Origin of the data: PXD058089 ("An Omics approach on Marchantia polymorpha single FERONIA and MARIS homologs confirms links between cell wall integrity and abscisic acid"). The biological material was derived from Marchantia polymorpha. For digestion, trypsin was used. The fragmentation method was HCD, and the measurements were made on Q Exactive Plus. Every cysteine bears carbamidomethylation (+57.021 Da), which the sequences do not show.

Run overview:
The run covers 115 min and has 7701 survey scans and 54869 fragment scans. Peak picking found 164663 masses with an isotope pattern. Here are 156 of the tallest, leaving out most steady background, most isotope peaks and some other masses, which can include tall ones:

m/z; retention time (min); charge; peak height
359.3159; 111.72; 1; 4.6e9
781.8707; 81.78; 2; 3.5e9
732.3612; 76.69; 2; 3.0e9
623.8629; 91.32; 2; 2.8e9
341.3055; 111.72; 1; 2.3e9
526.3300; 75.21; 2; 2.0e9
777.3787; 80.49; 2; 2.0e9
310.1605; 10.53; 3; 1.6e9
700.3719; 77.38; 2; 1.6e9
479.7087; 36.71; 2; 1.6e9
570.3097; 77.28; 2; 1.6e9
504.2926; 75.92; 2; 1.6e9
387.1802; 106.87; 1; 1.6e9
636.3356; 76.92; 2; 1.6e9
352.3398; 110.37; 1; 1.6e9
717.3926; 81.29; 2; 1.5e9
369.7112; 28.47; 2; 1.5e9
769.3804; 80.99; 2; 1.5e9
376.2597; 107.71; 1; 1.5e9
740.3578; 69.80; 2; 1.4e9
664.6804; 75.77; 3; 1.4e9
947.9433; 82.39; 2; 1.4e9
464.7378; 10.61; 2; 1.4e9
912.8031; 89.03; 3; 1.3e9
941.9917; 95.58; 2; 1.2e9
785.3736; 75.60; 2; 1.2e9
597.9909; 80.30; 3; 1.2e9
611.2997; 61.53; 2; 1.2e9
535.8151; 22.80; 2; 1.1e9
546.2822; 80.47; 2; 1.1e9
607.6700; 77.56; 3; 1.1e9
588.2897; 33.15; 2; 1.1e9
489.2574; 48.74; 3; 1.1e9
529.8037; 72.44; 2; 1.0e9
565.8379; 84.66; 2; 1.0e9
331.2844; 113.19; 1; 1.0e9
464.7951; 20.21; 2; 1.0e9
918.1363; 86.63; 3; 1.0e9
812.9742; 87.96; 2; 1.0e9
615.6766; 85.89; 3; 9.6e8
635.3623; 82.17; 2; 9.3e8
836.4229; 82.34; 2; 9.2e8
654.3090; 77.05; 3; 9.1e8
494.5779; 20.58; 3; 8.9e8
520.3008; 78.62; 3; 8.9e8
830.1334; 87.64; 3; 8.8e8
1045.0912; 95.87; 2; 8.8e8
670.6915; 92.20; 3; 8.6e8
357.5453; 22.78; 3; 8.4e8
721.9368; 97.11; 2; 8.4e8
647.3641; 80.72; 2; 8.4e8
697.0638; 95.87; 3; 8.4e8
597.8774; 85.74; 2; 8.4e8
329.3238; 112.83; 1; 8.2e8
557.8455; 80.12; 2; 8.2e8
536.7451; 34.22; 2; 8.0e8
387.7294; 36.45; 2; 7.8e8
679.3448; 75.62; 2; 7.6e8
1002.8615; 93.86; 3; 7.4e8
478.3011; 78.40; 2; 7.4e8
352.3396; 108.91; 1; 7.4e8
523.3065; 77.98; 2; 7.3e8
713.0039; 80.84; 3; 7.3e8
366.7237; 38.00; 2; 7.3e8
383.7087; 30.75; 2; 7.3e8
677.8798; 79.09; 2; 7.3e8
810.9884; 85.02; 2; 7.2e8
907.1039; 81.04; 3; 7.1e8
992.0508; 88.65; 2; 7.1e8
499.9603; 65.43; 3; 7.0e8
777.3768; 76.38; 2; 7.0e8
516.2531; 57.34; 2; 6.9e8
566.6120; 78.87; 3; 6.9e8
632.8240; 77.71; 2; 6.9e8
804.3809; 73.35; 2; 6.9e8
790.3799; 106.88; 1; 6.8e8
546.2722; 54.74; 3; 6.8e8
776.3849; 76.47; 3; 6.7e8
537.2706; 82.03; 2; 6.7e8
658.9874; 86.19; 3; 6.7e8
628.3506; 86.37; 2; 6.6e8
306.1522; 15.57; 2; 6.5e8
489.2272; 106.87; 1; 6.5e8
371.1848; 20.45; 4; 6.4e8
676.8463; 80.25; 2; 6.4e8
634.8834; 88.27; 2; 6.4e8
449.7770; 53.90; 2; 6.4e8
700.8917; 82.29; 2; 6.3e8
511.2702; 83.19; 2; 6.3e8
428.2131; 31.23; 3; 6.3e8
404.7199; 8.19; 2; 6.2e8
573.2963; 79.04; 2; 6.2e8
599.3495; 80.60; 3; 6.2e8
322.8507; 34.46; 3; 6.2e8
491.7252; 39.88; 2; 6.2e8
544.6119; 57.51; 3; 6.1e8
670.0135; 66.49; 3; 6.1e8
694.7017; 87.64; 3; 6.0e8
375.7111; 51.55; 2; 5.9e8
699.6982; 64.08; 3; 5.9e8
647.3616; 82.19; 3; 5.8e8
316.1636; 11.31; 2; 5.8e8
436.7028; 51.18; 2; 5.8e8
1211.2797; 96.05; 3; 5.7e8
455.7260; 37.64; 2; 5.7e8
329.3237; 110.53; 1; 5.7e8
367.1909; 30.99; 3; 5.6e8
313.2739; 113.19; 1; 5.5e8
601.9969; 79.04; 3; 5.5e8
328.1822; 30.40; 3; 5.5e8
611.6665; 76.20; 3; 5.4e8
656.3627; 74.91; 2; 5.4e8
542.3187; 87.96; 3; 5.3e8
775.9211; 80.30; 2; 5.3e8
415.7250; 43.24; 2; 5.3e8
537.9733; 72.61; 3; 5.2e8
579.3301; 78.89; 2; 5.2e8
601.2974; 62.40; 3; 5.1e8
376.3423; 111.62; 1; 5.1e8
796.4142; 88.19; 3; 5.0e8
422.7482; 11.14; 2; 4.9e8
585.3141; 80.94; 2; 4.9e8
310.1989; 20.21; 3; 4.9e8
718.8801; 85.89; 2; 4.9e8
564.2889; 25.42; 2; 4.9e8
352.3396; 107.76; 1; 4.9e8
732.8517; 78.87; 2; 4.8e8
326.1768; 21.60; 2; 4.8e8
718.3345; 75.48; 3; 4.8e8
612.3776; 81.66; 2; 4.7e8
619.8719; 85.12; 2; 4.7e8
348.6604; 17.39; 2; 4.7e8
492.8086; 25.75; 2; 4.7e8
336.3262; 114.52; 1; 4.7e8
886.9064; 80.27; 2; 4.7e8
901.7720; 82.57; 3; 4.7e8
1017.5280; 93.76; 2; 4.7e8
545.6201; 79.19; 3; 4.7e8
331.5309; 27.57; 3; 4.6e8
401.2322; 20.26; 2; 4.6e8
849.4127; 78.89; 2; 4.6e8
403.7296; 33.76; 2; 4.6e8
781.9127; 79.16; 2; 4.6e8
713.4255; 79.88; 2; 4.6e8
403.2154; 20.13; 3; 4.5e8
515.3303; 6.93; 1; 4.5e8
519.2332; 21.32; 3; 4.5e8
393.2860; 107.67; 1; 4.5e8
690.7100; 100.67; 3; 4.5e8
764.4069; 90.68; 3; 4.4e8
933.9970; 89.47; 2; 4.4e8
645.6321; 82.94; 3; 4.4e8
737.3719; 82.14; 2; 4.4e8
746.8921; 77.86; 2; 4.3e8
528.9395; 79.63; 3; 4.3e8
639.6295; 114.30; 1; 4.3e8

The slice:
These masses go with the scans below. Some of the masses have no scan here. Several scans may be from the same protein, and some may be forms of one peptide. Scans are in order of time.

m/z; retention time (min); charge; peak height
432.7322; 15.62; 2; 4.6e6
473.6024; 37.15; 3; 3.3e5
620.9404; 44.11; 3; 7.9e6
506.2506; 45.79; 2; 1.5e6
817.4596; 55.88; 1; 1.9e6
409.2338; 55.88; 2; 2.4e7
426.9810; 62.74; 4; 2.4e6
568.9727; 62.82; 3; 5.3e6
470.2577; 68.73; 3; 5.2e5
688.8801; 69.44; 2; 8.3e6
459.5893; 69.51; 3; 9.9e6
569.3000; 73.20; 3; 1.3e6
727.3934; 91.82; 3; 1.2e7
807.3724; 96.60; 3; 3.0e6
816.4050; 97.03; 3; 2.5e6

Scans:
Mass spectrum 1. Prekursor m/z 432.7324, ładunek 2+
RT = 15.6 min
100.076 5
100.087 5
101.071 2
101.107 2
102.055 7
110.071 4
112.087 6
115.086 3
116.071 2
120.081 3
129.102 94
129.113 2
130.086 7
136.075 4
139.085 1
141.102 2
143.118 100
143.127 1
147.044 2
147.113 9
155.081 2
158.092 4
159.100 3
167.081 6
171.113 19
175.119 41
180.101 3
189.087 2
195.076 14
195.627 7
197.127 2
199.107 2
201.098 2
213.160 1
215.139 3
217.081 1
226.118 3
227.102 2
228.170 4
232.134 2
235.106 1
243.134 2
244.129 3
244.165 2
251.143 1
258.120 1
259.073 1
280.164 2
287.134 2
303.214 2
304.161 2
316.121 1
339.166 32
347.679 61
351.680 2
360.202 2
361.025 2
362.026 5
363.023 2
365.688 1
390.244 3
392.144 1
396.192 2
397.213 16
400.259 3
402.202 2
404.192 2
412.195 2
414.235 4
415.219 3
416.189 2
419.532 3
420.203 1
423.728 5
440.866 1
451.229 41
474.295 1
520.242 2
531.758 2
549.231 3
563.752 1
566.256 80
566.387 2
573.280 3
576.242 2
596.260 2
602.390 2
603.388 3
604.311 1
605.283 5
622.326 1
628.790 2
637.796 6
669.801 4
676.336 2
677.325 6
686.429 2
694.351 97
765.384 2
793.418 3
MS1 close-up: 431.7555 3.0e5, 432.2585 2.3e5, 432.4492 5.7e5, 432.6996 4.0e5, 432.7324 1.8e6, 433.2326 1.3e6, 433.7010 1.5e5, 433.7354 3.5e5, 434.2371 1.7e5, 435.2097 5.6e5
Plausible peptides:
#1 AVKDFER, probability 0.99
Identified fragments:
immonium K	101.107
immonium E	102.055
immonium R-NH3	112.087
immonium F	120.081
immonium R	129.113
a2	143.118
y1-NH3	158.092
b2	171.113
y1	175.119
b4-NH3^2	199.107
int(VK)	228.170
int(KD)	244.129
y2-NH3	287.134
y2	304.161
y5-NH3^2	339.166
y5^2	347.679
int(DFE)	392.144
y6^2	397.213
b4	414.235
parent-H2O^2	423.728
y3	451.229
int(KDFE)	520.242
y4-NH3	549.231
y4	566.256
y5-H2O	676.336
y5-NH3	677.325
y5	694.351
y6	793.418

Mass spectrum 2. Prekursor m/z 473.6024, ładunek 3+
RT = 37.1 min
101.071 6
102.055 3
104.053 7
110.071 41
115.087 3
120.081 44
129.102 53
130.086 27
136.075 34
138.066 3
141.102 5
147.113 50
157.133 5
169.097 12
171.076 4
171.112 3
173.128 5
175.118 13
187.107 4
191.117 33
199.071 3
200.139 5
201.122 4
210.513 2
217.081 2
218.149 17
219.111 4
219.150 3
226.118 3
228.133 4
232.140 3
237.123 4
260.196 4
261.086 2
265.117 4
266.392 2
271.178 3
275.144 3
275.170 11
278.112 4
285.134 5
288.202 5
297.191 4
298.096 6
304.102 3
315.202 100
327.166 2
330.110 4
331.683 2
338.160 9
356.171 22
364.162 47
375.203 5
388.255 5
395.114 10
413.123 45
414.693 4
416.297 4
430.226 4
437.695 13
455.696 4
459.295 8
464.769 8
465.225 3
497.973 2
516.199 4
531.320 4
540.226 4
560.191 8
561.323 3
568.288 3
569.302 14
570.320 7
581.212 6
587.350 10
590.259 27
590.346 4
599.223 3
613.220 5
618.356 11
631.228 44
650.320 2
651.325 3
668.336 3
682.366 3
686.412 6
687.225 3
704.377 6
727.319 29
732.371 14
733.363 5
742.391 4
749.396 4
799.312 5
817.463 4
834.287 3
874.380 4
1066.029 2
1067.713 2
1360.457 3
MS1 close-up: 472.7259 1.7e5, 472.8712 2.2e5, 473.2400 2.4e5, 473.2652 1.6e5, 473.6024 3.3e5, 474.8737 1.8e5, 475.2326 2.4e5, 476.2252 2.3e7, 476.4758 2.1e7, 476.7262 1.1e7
Plausible peptides:
#1 KAAPSGGYVQAIGAK isolated at M+1, probability 0.90
Identified fragments:
immonium Q	101.071
y1-H2O	129.102
y1-NH3	130.086
immonium Y	136.075
y1	147.113
b2	200.139
y2-NH3	201.122
y2	218.149
b5^2	228.133
b3	271.178
y3	275.170
int(GGY)	278.112
int(AAPS)	327.166
y4	388.255
y5	459.295
b7	569.302
y6-NH3	570.320
y6	587.350
y7	686.412
b8	732.371

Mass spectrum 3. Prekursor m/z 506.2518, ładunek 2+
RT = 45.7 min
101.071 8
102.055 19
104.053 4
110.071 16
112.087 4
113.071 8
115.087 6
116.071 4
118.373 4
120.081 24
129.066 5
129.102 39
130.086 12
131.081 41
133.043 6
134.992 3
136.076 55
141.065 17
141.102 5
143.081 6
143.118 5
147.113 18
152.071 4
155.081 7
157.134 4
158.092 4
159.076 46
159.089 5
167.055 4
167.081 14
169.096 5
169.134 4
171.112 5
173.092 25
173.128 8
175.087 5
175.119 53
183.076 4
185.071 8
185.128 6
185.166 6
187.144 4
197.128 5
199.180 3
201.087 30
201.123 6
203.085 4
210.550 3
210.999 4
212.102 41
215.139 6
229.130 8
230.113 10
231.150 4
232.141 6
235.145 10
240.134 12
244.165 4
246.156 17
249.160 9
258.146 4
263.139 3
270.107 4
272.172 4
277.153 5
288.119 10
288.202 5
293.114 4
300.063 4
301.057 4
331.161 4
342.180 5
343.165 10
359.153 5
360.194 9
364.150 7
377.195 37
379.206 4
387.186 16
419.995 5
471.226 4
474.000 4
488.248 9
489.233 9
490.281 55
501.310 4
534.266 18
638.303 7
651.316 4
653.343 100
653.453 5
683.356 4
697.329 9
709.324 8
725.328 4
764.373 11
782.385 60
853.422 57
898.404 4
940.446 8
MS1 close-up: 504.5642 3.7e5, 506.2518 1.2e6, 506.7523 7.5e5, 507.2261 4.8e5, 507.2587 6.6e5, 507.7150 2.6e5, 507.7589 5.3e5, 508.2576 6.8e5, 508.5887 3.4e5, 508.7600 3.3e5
Plausible peptides:
#1 ASAEYLMAR, probability 0.99
Identified fragments:
immonium E	102.055
immonium M	104.053
immonium R-NH3	112.087
a2	131.081
immonium Y	136.076
b2-H2O	141.065
y1-NH3	158.092
b2	159.076
int(AE-CO)	173.092
y1	175.119
int(AE-H2O)	183.076
int(AE)	201.087
int(MA)	203.085
b3-H2O	212.102
y2-NH3	229.130
b3	230.113
y2	246.156
int(YL-CO)	249.160
int(SAE-H2O)	270.107
int(YL)	277.153
int(SAE)	288.119
int(EY)	293.114
a4	331.161
b4	359.153
int(AEY)	364.150
y3	377.195
y4	490.281
y5	653.343
y6-H2O	764.373
y6	782.385
y7	853.422
y8	940.446

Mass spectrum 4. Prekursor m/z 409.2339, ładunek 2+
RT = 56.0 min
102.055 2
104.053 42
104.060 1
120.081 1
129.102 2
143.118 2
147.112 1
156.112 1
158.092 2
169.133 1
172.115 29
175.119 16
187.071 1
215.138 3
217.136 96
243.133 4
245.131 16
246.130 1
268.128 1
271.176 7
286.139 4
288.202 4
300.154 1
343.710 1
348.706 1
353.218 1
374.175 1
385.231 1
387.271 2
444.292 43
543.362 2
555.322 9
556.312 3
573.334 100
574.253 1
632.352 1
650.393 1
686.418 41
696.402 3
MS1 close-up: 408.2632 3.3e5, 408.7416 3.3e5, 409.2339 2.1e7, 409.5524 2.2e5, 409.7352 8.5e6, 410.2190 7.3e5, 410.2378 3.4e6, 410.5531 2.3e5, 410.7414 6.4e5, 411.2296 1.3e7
Plausible peptides:
#1 MLEGVLR, probability 0.99
Identified fragments:
immonium E	102.055
immonium M	104.053
y1-NH3	158.092
y1	175.119
int(EG)	187.071
int(LE-CO)	215.138
a2	217.136
int(LE)	243.133
b2	245.131
int(EGV-H2O)	268.128
y2-NH3	271.176
int(EGV)	286.139
y2	288.202
int(LEG)	300.154
y6^2	343.710
b3	374.175
y3	387.271
y4	444.292
y5-H2O	555.322
y5-NH3	556.312
y5	573.334
y6	686.418

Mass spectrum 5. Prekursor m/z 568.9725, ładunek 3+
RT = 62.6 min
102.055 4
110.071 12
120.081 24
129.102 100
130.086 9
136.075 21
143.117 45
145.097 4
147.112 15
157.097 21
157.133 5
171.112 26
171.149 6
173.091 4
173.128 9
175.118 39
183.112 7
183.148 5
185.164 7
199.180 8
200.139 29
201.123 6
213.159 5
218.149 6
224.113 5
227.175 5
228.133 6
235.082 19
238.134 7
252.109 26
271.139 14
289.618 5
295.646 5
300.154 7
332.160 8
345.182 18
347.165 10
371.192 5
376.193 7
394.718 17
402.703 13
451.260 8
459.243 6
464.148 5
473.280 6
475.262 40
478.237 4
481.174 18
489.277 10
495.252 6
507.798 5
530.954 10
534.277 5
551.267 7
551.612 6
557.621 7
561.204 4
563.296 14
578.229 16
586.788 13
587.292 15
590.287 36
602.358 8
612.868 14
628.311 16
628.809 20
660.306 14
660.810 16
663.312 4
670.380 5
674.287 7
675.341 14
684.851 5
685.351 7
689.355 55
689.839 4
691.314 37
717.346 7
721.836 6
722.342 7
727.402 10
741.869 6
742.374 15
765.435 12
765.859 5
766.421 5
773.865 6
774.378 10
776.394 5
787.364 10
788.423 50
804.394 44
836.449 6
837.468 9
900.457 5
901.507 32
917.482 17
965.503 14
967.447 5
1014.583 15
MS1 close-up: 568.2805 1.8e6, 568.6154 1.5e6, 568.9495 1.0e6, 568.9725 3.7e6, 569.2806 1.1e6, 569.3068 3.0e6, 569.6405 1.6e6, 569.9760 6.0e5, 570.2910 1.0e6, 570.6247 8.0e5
Plausible peptides:
#1 NHNDPILLVVDKGDR, probability 0.99
Identified fragments:
immonium H	110.071
y1	175.118
int(LV-CO)	185.164
int(IL-CO)	199.180
int(LV)	213.159
a2	224.113
int(IL)	227.175
b2-NH3	235.082
y4^2	238.134
b2	252.109
b5^2	289.618
y5^2	295.646
y6^2	345.182
y3	347.165
y7^2	394.718
b7^2	402.703
y8^2	451.260
b8^2	459.243
b4-NH3	464.148
y4	475.262
b4	481.174
y9^2	507.798
y14^3	530.954
b5-NH3	561.204
parent-NH3^3	563.296
b5	578.229
y5	590.287
y11^2	612.868
y12^2	670.380
b6-NH3	674.287
y6	689.355
b6	691.314
y13^2	727.402
b7-NH3	787.364
y7	788.423
b7	804.394
b8-NH3	900.457
y8	901.507
b8	917.482
y9	1014.583

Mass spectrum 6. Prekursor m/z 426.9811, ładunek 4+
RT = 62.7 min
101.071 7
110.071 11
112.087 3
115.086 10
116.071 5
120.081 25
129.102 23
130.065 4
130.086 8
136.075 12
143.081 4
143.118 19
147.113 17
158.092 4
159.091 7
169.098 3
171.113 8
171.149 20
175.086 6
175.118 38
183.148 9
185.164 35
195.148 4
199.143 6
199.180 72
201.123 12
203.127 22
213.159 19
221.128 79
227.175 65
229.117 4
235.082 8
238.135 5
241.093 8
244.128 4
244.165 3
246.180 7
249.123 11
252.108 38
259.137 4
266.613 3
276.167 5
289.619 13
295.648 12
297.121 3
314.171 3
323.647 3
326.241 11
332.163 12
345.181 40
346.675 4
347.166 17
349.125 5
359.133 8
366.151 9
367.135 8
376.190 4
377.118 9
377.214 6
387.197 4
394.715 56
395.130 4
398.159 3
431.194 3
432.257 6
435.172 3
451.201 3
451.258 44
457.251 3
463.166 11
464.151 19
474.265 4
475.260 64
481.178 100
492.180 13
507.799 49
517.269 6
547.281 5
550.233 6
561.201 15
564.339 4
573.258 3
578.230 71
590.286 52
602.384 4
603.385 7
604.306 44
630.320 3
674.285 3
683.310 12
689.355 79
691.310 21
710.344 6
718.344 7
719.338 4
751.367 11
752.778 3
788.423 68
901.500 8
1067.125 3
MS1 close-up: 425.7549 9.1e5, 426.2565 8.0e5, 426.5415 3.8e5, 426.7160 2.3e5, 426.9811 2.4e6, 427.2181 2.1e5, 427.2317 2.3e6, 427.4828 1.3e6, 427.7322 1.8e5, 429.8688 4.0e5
The same neutral mass as scan 5, at another charge and at about the same time. The peaks in common include scan 5's y5^2, y6, y6^2, y7, y7^2, y8, y8^2 and y9^2.
Plausible peptides:
#1 NHNDPILLVVDKGDR, probability 0.99
Identified fragments:
immonium H	110.071
immonium R-NH3	112.087
y1-NH3	158.092
y4^3	159.091
int(VV-CO)	171.149
y1	175.118
int(LV-CO)	185.164
int(VV)	199.143
int(IL-CO)	199.180
int(LV)	213.159
int(IL)	227.175
b2-NH3	235.082
y4^2	238.135
b4^2	241.093
int(DK)	244.128
b2	252.108
b5^2	289.619
y5^2	295.648
int(VVD)	314.171
int(LLV)	326.241
y6^2	345.181
y3	347.166
b3-NH3	349.125
b3	366.151
int(HND)	367.135
y7^2	394.715
y8^2	451.258
y4-H2O	457.251
b4-H2O	463.166
b4-NH3	464.151
y4	475.260
b4	481.178
y9^2	507.799
a5	550.233
b5-NH3	561.201
y10^2	564.339
y5-NH3	573.258
b5	578.230
y5	590.286
b6-NH3	674.285
y6	689.355
b6	691.310
y7	788.423
y8	901.500

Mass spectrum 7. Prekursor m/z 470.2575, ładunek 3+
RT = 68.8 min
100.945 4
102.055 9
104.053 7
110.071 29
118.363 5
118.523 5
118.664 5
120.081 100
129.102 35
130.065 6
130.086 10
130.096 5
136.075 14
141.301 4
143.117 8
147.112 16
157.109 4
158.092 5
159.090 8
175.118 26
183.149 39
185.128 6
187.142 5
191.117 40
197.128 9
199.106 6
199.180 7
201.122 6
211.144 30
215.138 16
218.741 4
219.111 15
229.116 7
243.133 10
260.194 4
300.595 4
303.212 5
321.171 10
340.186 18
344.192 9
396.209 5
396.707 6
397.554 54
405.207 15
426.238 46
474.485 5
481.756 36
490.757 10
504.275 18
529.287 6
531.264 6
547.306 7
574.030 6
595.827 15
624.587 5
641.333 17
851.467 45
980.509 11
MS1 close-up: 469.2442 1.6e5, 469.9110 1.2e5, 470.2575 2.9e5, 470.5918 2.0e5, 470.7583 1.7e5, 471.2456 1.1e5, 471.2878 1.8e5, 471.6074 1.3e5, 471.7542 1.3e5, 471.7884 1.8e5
Plausible peptides:
#1 FAPLEPIHVTER, probability 0.99
Identified fragments:
immonium E	102.055
immonium H	110.071
immonium F	120.081
y1-H2O	157.109
y1-NH3	158.092
y1	175.118
int(PL-CO)	183.149
a2	191.117
int(VT)	201.122
int(PL)	211.144
int(LE-CO)	215.138
b2	219.111
int(LE)	243.133
y5^2	321.171
int(PLE)	340.186
y10^3	397.554
y3	405.207
y7^2	426.238
y8-H2O^2	481.756
y8^2	490.757
y4	504.275
y9^2	547.306
y10^2	595.827
y5	641.333
y7	851.467
y8	980.509

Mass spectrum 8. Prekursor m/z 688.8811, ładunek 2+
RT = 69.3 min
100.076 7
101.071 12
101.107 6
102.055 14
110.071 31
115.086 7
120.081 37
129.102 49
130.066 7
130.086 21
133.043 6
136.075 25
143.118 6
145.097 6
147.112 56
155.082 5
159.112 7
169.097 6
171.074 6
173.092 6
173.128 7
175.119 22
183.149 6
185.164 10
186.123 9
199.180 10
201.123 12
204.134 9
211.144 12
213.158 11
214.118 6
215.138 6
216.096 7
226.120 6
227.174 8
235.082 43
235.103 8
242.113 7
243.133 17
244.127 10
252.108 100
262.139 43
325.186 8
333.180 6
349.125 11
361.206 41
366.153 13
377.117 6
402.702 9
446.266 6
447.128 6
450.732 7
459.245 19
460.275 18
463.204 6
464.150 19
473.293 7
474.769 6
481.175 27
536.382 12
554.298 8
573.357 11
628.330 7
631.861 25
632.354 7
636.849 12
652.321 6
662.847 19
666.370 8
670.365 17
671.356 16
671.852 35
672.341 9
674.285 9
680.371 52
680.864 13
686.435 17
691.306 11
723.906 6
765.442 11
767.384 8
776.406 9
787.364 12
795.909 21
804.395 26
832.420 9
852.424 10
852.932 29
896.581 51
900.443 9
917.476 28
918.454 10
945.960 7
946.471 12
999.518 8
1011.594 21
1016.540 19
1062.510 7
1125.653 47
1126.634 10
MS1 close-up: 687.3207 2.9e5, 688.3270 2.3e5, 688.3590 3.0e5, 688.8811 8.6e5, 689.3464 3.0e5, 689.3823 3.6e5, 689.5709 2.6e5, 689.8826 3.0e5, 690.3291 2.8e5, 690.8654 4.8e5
Against scan 6, the neutral mass is about 328.15 Da lighter. Shared peaks include that scan's b2, b3, b4 and b6. Moved by the same mass: that scan's y4 to 147.112 (y1 here), y5 to 262.139 (y2 here), y6 to 361.206 (y3 here), y7 to 460.275 (y4 here), y8 to 573.357 (y5 here).
Plausible peptides:
#1 NHNDPILLVVDK, probability 0.99
Identified fragments:
immonium K	101.107
immonium H	110.071
y1-H2O	129.102
y1-NH3	130.086
y1	147.112
int(PI-CO)	183.149
int(LV-CO)	185.164
int(IL-CO)	199.180
int(PI)	211.144
int(LV)	213.158
int(IL)	227.174
b2-NH3	235.082
y2-H2O	244.127
b2	252.108
y2	262.139
b3-NH3	349.125
y3	361.206
b3	366.153
b7^2	402.702
b8-NH3^2	450.732
b8^2	459.245
y4	460.275
b4-NH3	464.150
b4	481.175
int(PILLV)	536.382
y5	573.357
y11^2	631.861
b6-NH3	674.285
parent-NH3^2	680.371
y6	686.435
b6	691.306
a7	776.406
b7-NH3	787.364
b7	804.395
y8	896.581
b8-NH3	900.443
b8	917.476
b9-NH3	999.518
y9	1011.594
b9	1016.540
y10	1125.653

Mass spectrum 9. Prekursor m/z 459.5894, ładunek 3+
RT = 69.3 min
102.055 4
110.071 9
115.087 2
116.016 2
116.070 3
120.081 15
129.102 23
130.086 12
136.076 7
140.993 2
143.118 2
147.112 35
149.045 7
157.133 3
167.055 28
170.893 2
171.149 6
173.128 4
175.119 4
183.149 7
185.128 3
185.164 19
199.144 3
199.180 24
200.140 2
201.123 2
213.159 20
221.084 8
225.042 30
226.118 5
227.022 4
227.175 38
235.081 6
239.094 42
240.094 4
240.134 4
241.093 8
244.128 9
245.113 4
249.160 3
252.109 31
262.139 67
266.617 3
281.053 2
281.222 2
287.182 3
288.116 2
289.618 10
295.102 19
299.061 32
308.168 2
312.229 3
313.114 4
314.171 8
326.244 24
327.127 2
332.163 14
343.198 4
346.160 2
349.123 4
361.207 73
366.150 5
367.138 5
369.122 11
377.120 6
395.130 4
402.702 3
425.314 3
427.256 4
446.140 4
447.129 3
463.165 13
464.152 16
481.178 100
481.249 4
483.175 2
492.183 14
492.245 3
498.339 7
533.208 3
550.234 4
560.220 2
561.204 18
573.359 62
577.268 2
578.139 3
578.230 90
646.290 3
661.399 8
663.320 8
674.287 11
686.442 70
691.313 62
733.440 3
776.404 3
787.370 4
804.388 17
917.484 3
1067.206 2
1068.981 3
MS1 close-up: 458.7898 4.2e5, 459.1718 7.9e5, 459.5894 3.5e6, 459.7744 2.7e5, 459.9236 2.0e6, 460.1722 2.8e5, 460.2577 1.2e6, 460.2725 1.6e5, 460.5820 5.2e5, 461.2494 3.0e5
Same neutral mass as scan 8, in a different charge state and at about the same time. Recurring here: scan 8's b6, b7^2, b8, y1, y2, y3, y5 and y6.
Plausible peptides:
#1 NHNDPILLVVDK, probability 0.99
Identified fragments:
immonium H	110.071
y1-H2O	129.102
y1-NH3	130.086
y1	147.112
int(VV-CO)	171.149
int(LV-CO)	185.164
int(VV)	199.144
int(IL-CO)	199.180
int(LV)	213.159
int(IL)	227.175
b2-NH3	235.081
b4^2	241.093
y2-H2O	244.128
y2-NH3	245.113
b2	252.109
y2	262.139
y5^2	287.182
b5^2	289.618
int(LVV)	312.229
int(VVD)	314.171
int(LLV)	326.244
int(NDP)	327.127
y3-H2O	343.198
b6^2	346.160
b3-NH3	349.123
y3	361.207
b3	366.150
int(HND)	367.138
b7^2	402.702
int(LLVV)	425.314
int(LVVD)	427.256
b4-H2O	463.165
b4-NH3	464.152
b4	481.178
a5	550.234
b5-H2O	560.220
b5-NH3	561.204
y5	573.359
b5	578.230
a6	663.320
b6-NH3	674.287
y6	686.442
b6	691.313
b7-NH3	787.370
b8	917.484

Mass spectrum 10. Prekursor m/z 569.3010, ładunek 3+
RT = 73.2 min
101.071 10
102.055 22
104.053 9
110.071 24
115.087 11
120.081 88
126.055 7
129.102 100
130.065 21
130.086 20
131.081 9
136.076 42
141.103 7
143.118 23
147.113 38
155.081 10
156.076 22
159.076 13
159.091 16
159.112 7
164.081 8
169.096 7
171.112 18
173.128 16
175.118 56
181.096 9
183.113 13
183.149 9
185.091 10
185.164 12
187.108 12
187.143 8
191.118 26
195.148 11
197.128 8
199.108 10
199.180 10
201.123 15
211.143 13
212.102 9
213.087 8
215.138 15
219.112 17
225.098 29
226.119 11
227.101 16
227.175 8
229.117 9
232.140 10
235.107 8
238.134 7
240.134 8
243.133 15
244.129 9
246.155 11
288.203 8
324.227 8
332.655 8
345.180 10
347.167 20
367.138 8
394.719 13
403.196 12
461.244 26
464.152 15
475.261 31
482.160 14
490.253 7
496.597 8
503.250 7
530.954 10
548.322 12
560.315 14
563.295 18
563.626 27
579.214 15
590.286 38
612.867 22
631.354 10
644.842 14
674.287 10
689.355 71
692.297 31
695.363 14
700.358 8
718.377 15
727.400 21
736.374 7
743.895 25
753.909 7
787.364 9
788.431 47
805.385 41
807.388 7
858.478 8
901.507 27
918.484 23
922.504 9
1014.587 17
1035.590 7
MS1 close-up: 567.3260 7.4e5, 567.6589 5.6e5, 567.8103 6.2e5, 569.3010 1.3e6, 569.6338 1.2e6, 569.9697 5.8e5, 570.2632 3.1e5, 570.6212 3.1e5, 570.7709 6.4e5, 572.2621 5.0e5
Compared with scan 5, the neutral mass is about 0.99 Da heavier. Recurring here: that scan's y6^2, y7, y7^2, y8, y9, y11^2, y13^2 and y14^3. Shifted by that mass, divided by the ion's charge: that scan's b4 to 482.160, b5 to 579.214, b6 to 692.297, b7 to 805.385, b7^2 to 403.196.
Plausible peptides:
#1 N[+0.9840]HNDPILLVVDKGDR, probability 0.95
Identified fragments:
immonium H	110.071
y1	175.118
a2	225.098
y4^2	238.134
int(PIL)	324.227
y6^2	345.180
y3	347.167
b3	367.138
y7^2	394.719
b7^2	403.196
b4-H2O	464.152
y4	475.261
b4	482.160
y14^3	530.954
parent-H2O^3	563.295
parent-NH3^3	563.626
b5	579.214
y5	590.286
y11^2	612.867
b6-H2O	674.287
y6	689.355
b6	692.297
b13-NH3^2	700.358
y13^2	727.400
b7-H2O	787.364
y7	788.431
b7	805.385
y8	901.507
y9	1014.587

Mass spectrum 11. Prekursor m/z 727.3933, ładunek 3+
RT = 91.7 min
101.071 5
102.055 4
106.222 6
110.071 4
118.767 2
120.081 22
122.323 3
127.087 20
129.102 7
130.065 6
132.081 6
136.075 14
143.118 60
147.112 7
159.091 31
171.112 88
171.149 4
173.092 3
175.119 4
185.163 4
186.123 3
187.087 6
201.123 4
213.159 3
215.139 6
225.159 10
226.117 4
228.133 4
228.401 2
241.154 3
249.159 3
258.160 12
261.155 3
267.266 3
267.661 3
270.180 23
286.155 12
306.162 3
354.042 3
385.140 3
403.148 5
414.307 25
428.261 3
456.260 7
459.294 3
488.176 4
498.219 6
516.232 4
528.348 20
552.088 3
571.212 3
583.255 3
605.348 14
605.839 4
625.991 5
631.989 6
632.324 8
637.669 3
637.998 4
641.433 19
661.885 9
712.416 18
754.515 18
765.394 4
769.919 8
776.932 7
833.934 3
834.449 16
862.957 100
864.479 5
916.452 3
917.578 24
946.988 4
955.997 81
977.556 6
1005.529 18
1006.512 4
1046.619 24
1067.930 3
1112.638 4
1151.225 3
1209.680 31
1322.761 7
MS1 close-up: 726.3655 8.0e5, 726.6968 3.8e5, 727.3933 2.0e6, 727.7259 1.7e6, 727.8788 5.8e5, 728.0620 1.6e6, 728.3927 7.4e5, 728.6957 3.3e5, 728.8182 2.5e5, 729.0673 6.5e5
Plausible peptides: no confident match

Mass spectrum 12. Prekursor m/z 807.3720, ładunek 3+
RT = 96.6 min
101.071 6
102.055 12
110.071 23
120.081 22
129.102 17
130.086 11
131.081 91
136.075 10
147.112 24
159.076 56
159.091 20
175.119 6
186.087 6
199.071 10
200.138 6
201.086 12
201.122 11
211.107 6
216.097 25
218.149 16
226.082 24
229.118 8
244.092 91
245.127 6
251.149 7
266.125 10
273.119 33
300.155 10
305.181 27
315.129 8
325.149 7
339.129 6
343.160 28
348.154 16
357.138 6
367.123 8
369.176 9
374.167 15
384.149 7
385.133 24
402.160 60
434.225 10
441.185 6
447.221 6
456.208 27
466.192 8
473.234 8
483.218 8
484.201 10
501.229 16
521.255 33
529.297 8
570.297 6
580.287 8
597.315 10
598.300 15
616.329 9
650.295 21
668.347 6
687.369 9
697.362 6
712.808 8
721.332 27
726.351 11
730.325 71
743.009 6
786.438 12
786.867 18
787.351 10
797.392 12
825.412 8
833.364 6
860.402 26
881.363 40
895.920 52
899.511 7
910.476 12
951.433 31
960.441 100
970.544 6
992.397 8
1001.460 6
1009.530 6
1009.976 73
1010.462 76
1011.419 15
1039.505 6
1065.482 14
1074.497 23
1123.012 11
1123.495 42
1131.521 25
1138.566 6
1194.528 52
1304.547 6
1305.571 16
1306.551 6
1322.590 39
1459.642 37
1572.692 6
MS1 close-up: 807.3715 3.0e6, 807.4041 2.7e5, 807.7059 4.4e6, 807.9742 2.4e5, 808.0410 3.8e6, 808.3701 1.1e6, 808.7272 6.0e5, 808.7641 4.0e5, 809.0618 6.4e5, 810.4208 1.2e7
Plausible peptides:
#1 SANEVEAFIHQALECAESESAK, probability 0.99
Identified fragments:
immonium Q	101.071
immonium E	102.055
immonium H	110.071
immonium F	120.081
y1-H2O	129.102
y1-NH3	130.086
a2	131.081
y1	147.112
b2	159.076
int(AN)	186.087
y2-H2O	200.138
int(EA)	201.086
y2-NH3	201.122
int(EV-H2O)	211.107
int(NE-CO)	216.097
y2	218.149
int(NE-H2O)	226.082
int(EV)	229.118
int(NE)	244.092
a3	245.127
int(IH)	251.149
int(HQ)	266.125
b3	273.119
int(VEA)	300.155
y3	305.181
int(ANE)	315.129
int(NEV-H2O)	325.149
int(NEV)	343.160
int(EAF)	348.154
a4	374.167
b4-H2O	384.149
b4-NH3	385.133
b4	402.160
y4	434.225
y8^2	441.185
int(VEAF)	447.221
a5	473.234
b5-H2O	483.218
b5-NH3	484.201
b5	501.229
y5	521.255
y6	650.295
y7	721.332
y13^2	730.325
y14^2	786.867
y15^2	860.402
y8	881.363
y16^2	895.920
y17-H2O^2	951.433
y17^2	960.441
y9-H2O	992.397
y18-NH3^2	1001.460
y18^2	1009.976
y19-H2O^2	1065.482
y19^2	1074.497
y20-NH3^2	1123.012
y10	1123.495
y20^2	1131.521
y11	1194.528
y12	1322.590
y13	1459.642

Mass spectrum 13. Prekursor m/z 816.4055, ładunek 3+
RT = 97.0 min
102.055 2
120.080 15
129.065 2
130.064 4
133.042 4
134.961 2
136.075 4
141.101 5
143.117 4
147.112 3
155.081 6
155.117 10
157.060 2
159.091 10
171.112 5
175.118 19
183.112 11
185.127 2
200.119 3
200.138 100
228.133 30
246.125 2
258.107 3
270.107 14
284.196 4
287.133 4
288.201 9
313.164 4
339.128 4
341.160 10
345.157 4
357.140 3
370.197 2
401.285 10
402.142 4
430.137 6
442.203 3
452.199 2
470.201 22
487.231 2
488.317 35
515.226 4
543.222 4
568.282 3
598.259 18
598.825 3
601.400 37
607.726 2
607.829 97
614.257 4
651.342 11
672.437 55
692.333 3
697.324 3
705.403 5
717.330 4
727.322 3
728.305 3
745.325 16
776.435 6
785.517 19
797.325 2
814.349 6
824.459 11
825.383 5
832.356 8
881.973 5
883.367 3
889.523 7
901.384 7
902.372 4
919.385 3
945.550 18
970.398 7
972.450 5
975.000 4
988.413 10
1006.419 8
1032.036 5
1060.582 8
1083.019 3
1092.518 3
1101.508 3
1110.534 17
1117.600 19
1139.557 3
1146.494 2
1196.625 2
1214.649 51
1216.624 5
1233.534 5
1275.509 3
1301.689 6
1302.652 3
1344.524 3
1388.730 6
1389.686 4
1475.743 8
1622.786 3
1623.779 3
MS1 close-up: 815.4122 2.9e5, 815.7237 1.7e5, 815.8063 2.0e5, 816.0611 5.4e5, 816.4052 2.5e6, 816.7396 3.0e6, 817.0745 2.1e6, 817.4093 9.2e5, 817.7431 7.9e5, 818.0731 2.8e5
Plausible peptides:
#1 NIPGWEQFSSSPGDCLALSLLR, probability 0.99
Identified fragments:
immonium E	102.055
immonium F	120.080
immonium C(cam)	133.042
int(PG)	155.081
immonium W	159.091
y1	175.118
int(LA)	185.127
a2	200.138
b2	228.133
int(EQ)	258.107
int(PGD)	270.107
y2	288.201
int(PGW)	341.160
int(CLA)	345.157
int(SPGD)	357.140
y3	401.285
int(PGDC)	430.137
int(PGWE)	470.201
y4	488.317
int(PGDCL)	543.222
b5	568.282
int(PGWEQ)	598.259
y11-H2O^2	598.825
y5	601.400
y11^2	607.829
int(PGDCLA)	614.257
y12^2	651.342
y6	672.437
b6	697.324
int(PGWEQF)	745.325
y7	785.517
b7	825.383
y8	945.550
b8	972.450
y9	1060.582
y20^2	1110.534
y10	1117.600
y11	1214.649
y12	1301.689
y14	1475.743

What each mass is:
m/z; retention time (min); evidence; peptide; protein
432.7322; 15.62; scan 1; AVKDFER; Uncharacterized protein (A0AAF6ASH0)
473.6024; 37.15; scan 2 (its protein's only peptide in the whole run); KAAPSGGYVQAIGAK isolated at M+1; Elongator complex protein 4 (A0AAF6AYF0) (rests on one peptide)
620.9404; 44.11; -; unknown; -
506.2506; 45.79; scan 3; ASAEYLMAR; Uncharacterized protein (A0AAF6ASH0)
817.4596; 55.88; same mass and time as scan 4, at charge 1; MLEGVLR; Uncharacterized protein (A0AAF6ASH0)
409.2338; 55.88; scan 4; MLEGVLR; Uncharacterized protein (A0AAF6ASH0)
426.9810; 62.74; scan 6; NHNDPILLVVDKGDR; Uncharacterized protein (A0AAF6ASH0)
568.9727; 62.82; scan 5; NHNDPILLVVDKGDR; Uncharacterized protein (A0AAF6ASH0)
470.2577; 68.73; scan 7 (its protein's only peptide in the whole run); FAPLEPIHVTER; AAA+ ATPase domain-containing protein (A0A176VLT5) (rests on one peptide)
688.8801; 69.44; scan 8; NHNDPILLVVDK; Uncharacterized protein (A0AAF6ASH0)
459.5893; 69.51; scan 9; NHNDPILLVVDK; Uncharacterized protein (A0AAF6ASH0)
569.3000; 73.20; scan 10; N[+0.9840]HNDPILLVVDKGDR; Uncharacterized protein (A0AAF6ASH0)
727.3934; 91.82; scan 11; unknown; -
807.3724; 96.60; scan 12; SANEVEAFIHQALECAESESAK; Uncharacterized protein (A0AAF6ASH0)
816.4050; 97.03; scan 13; NIPGWEQFSSSPGDCLALSLLR; Uncharacterized protein (A0AAF6ASH0)

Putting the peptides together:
- Scans 1, 3, 4, 5, 6, 8, 9, 10, 12 and 13: 7 peptides of Uncharacterized protein (Mp_1g20960, A0AAF6ASH0). These scans cover residues 183-191, 204-210, 213-234, 241-262, 264-270 and 370-384 of its 439 residues.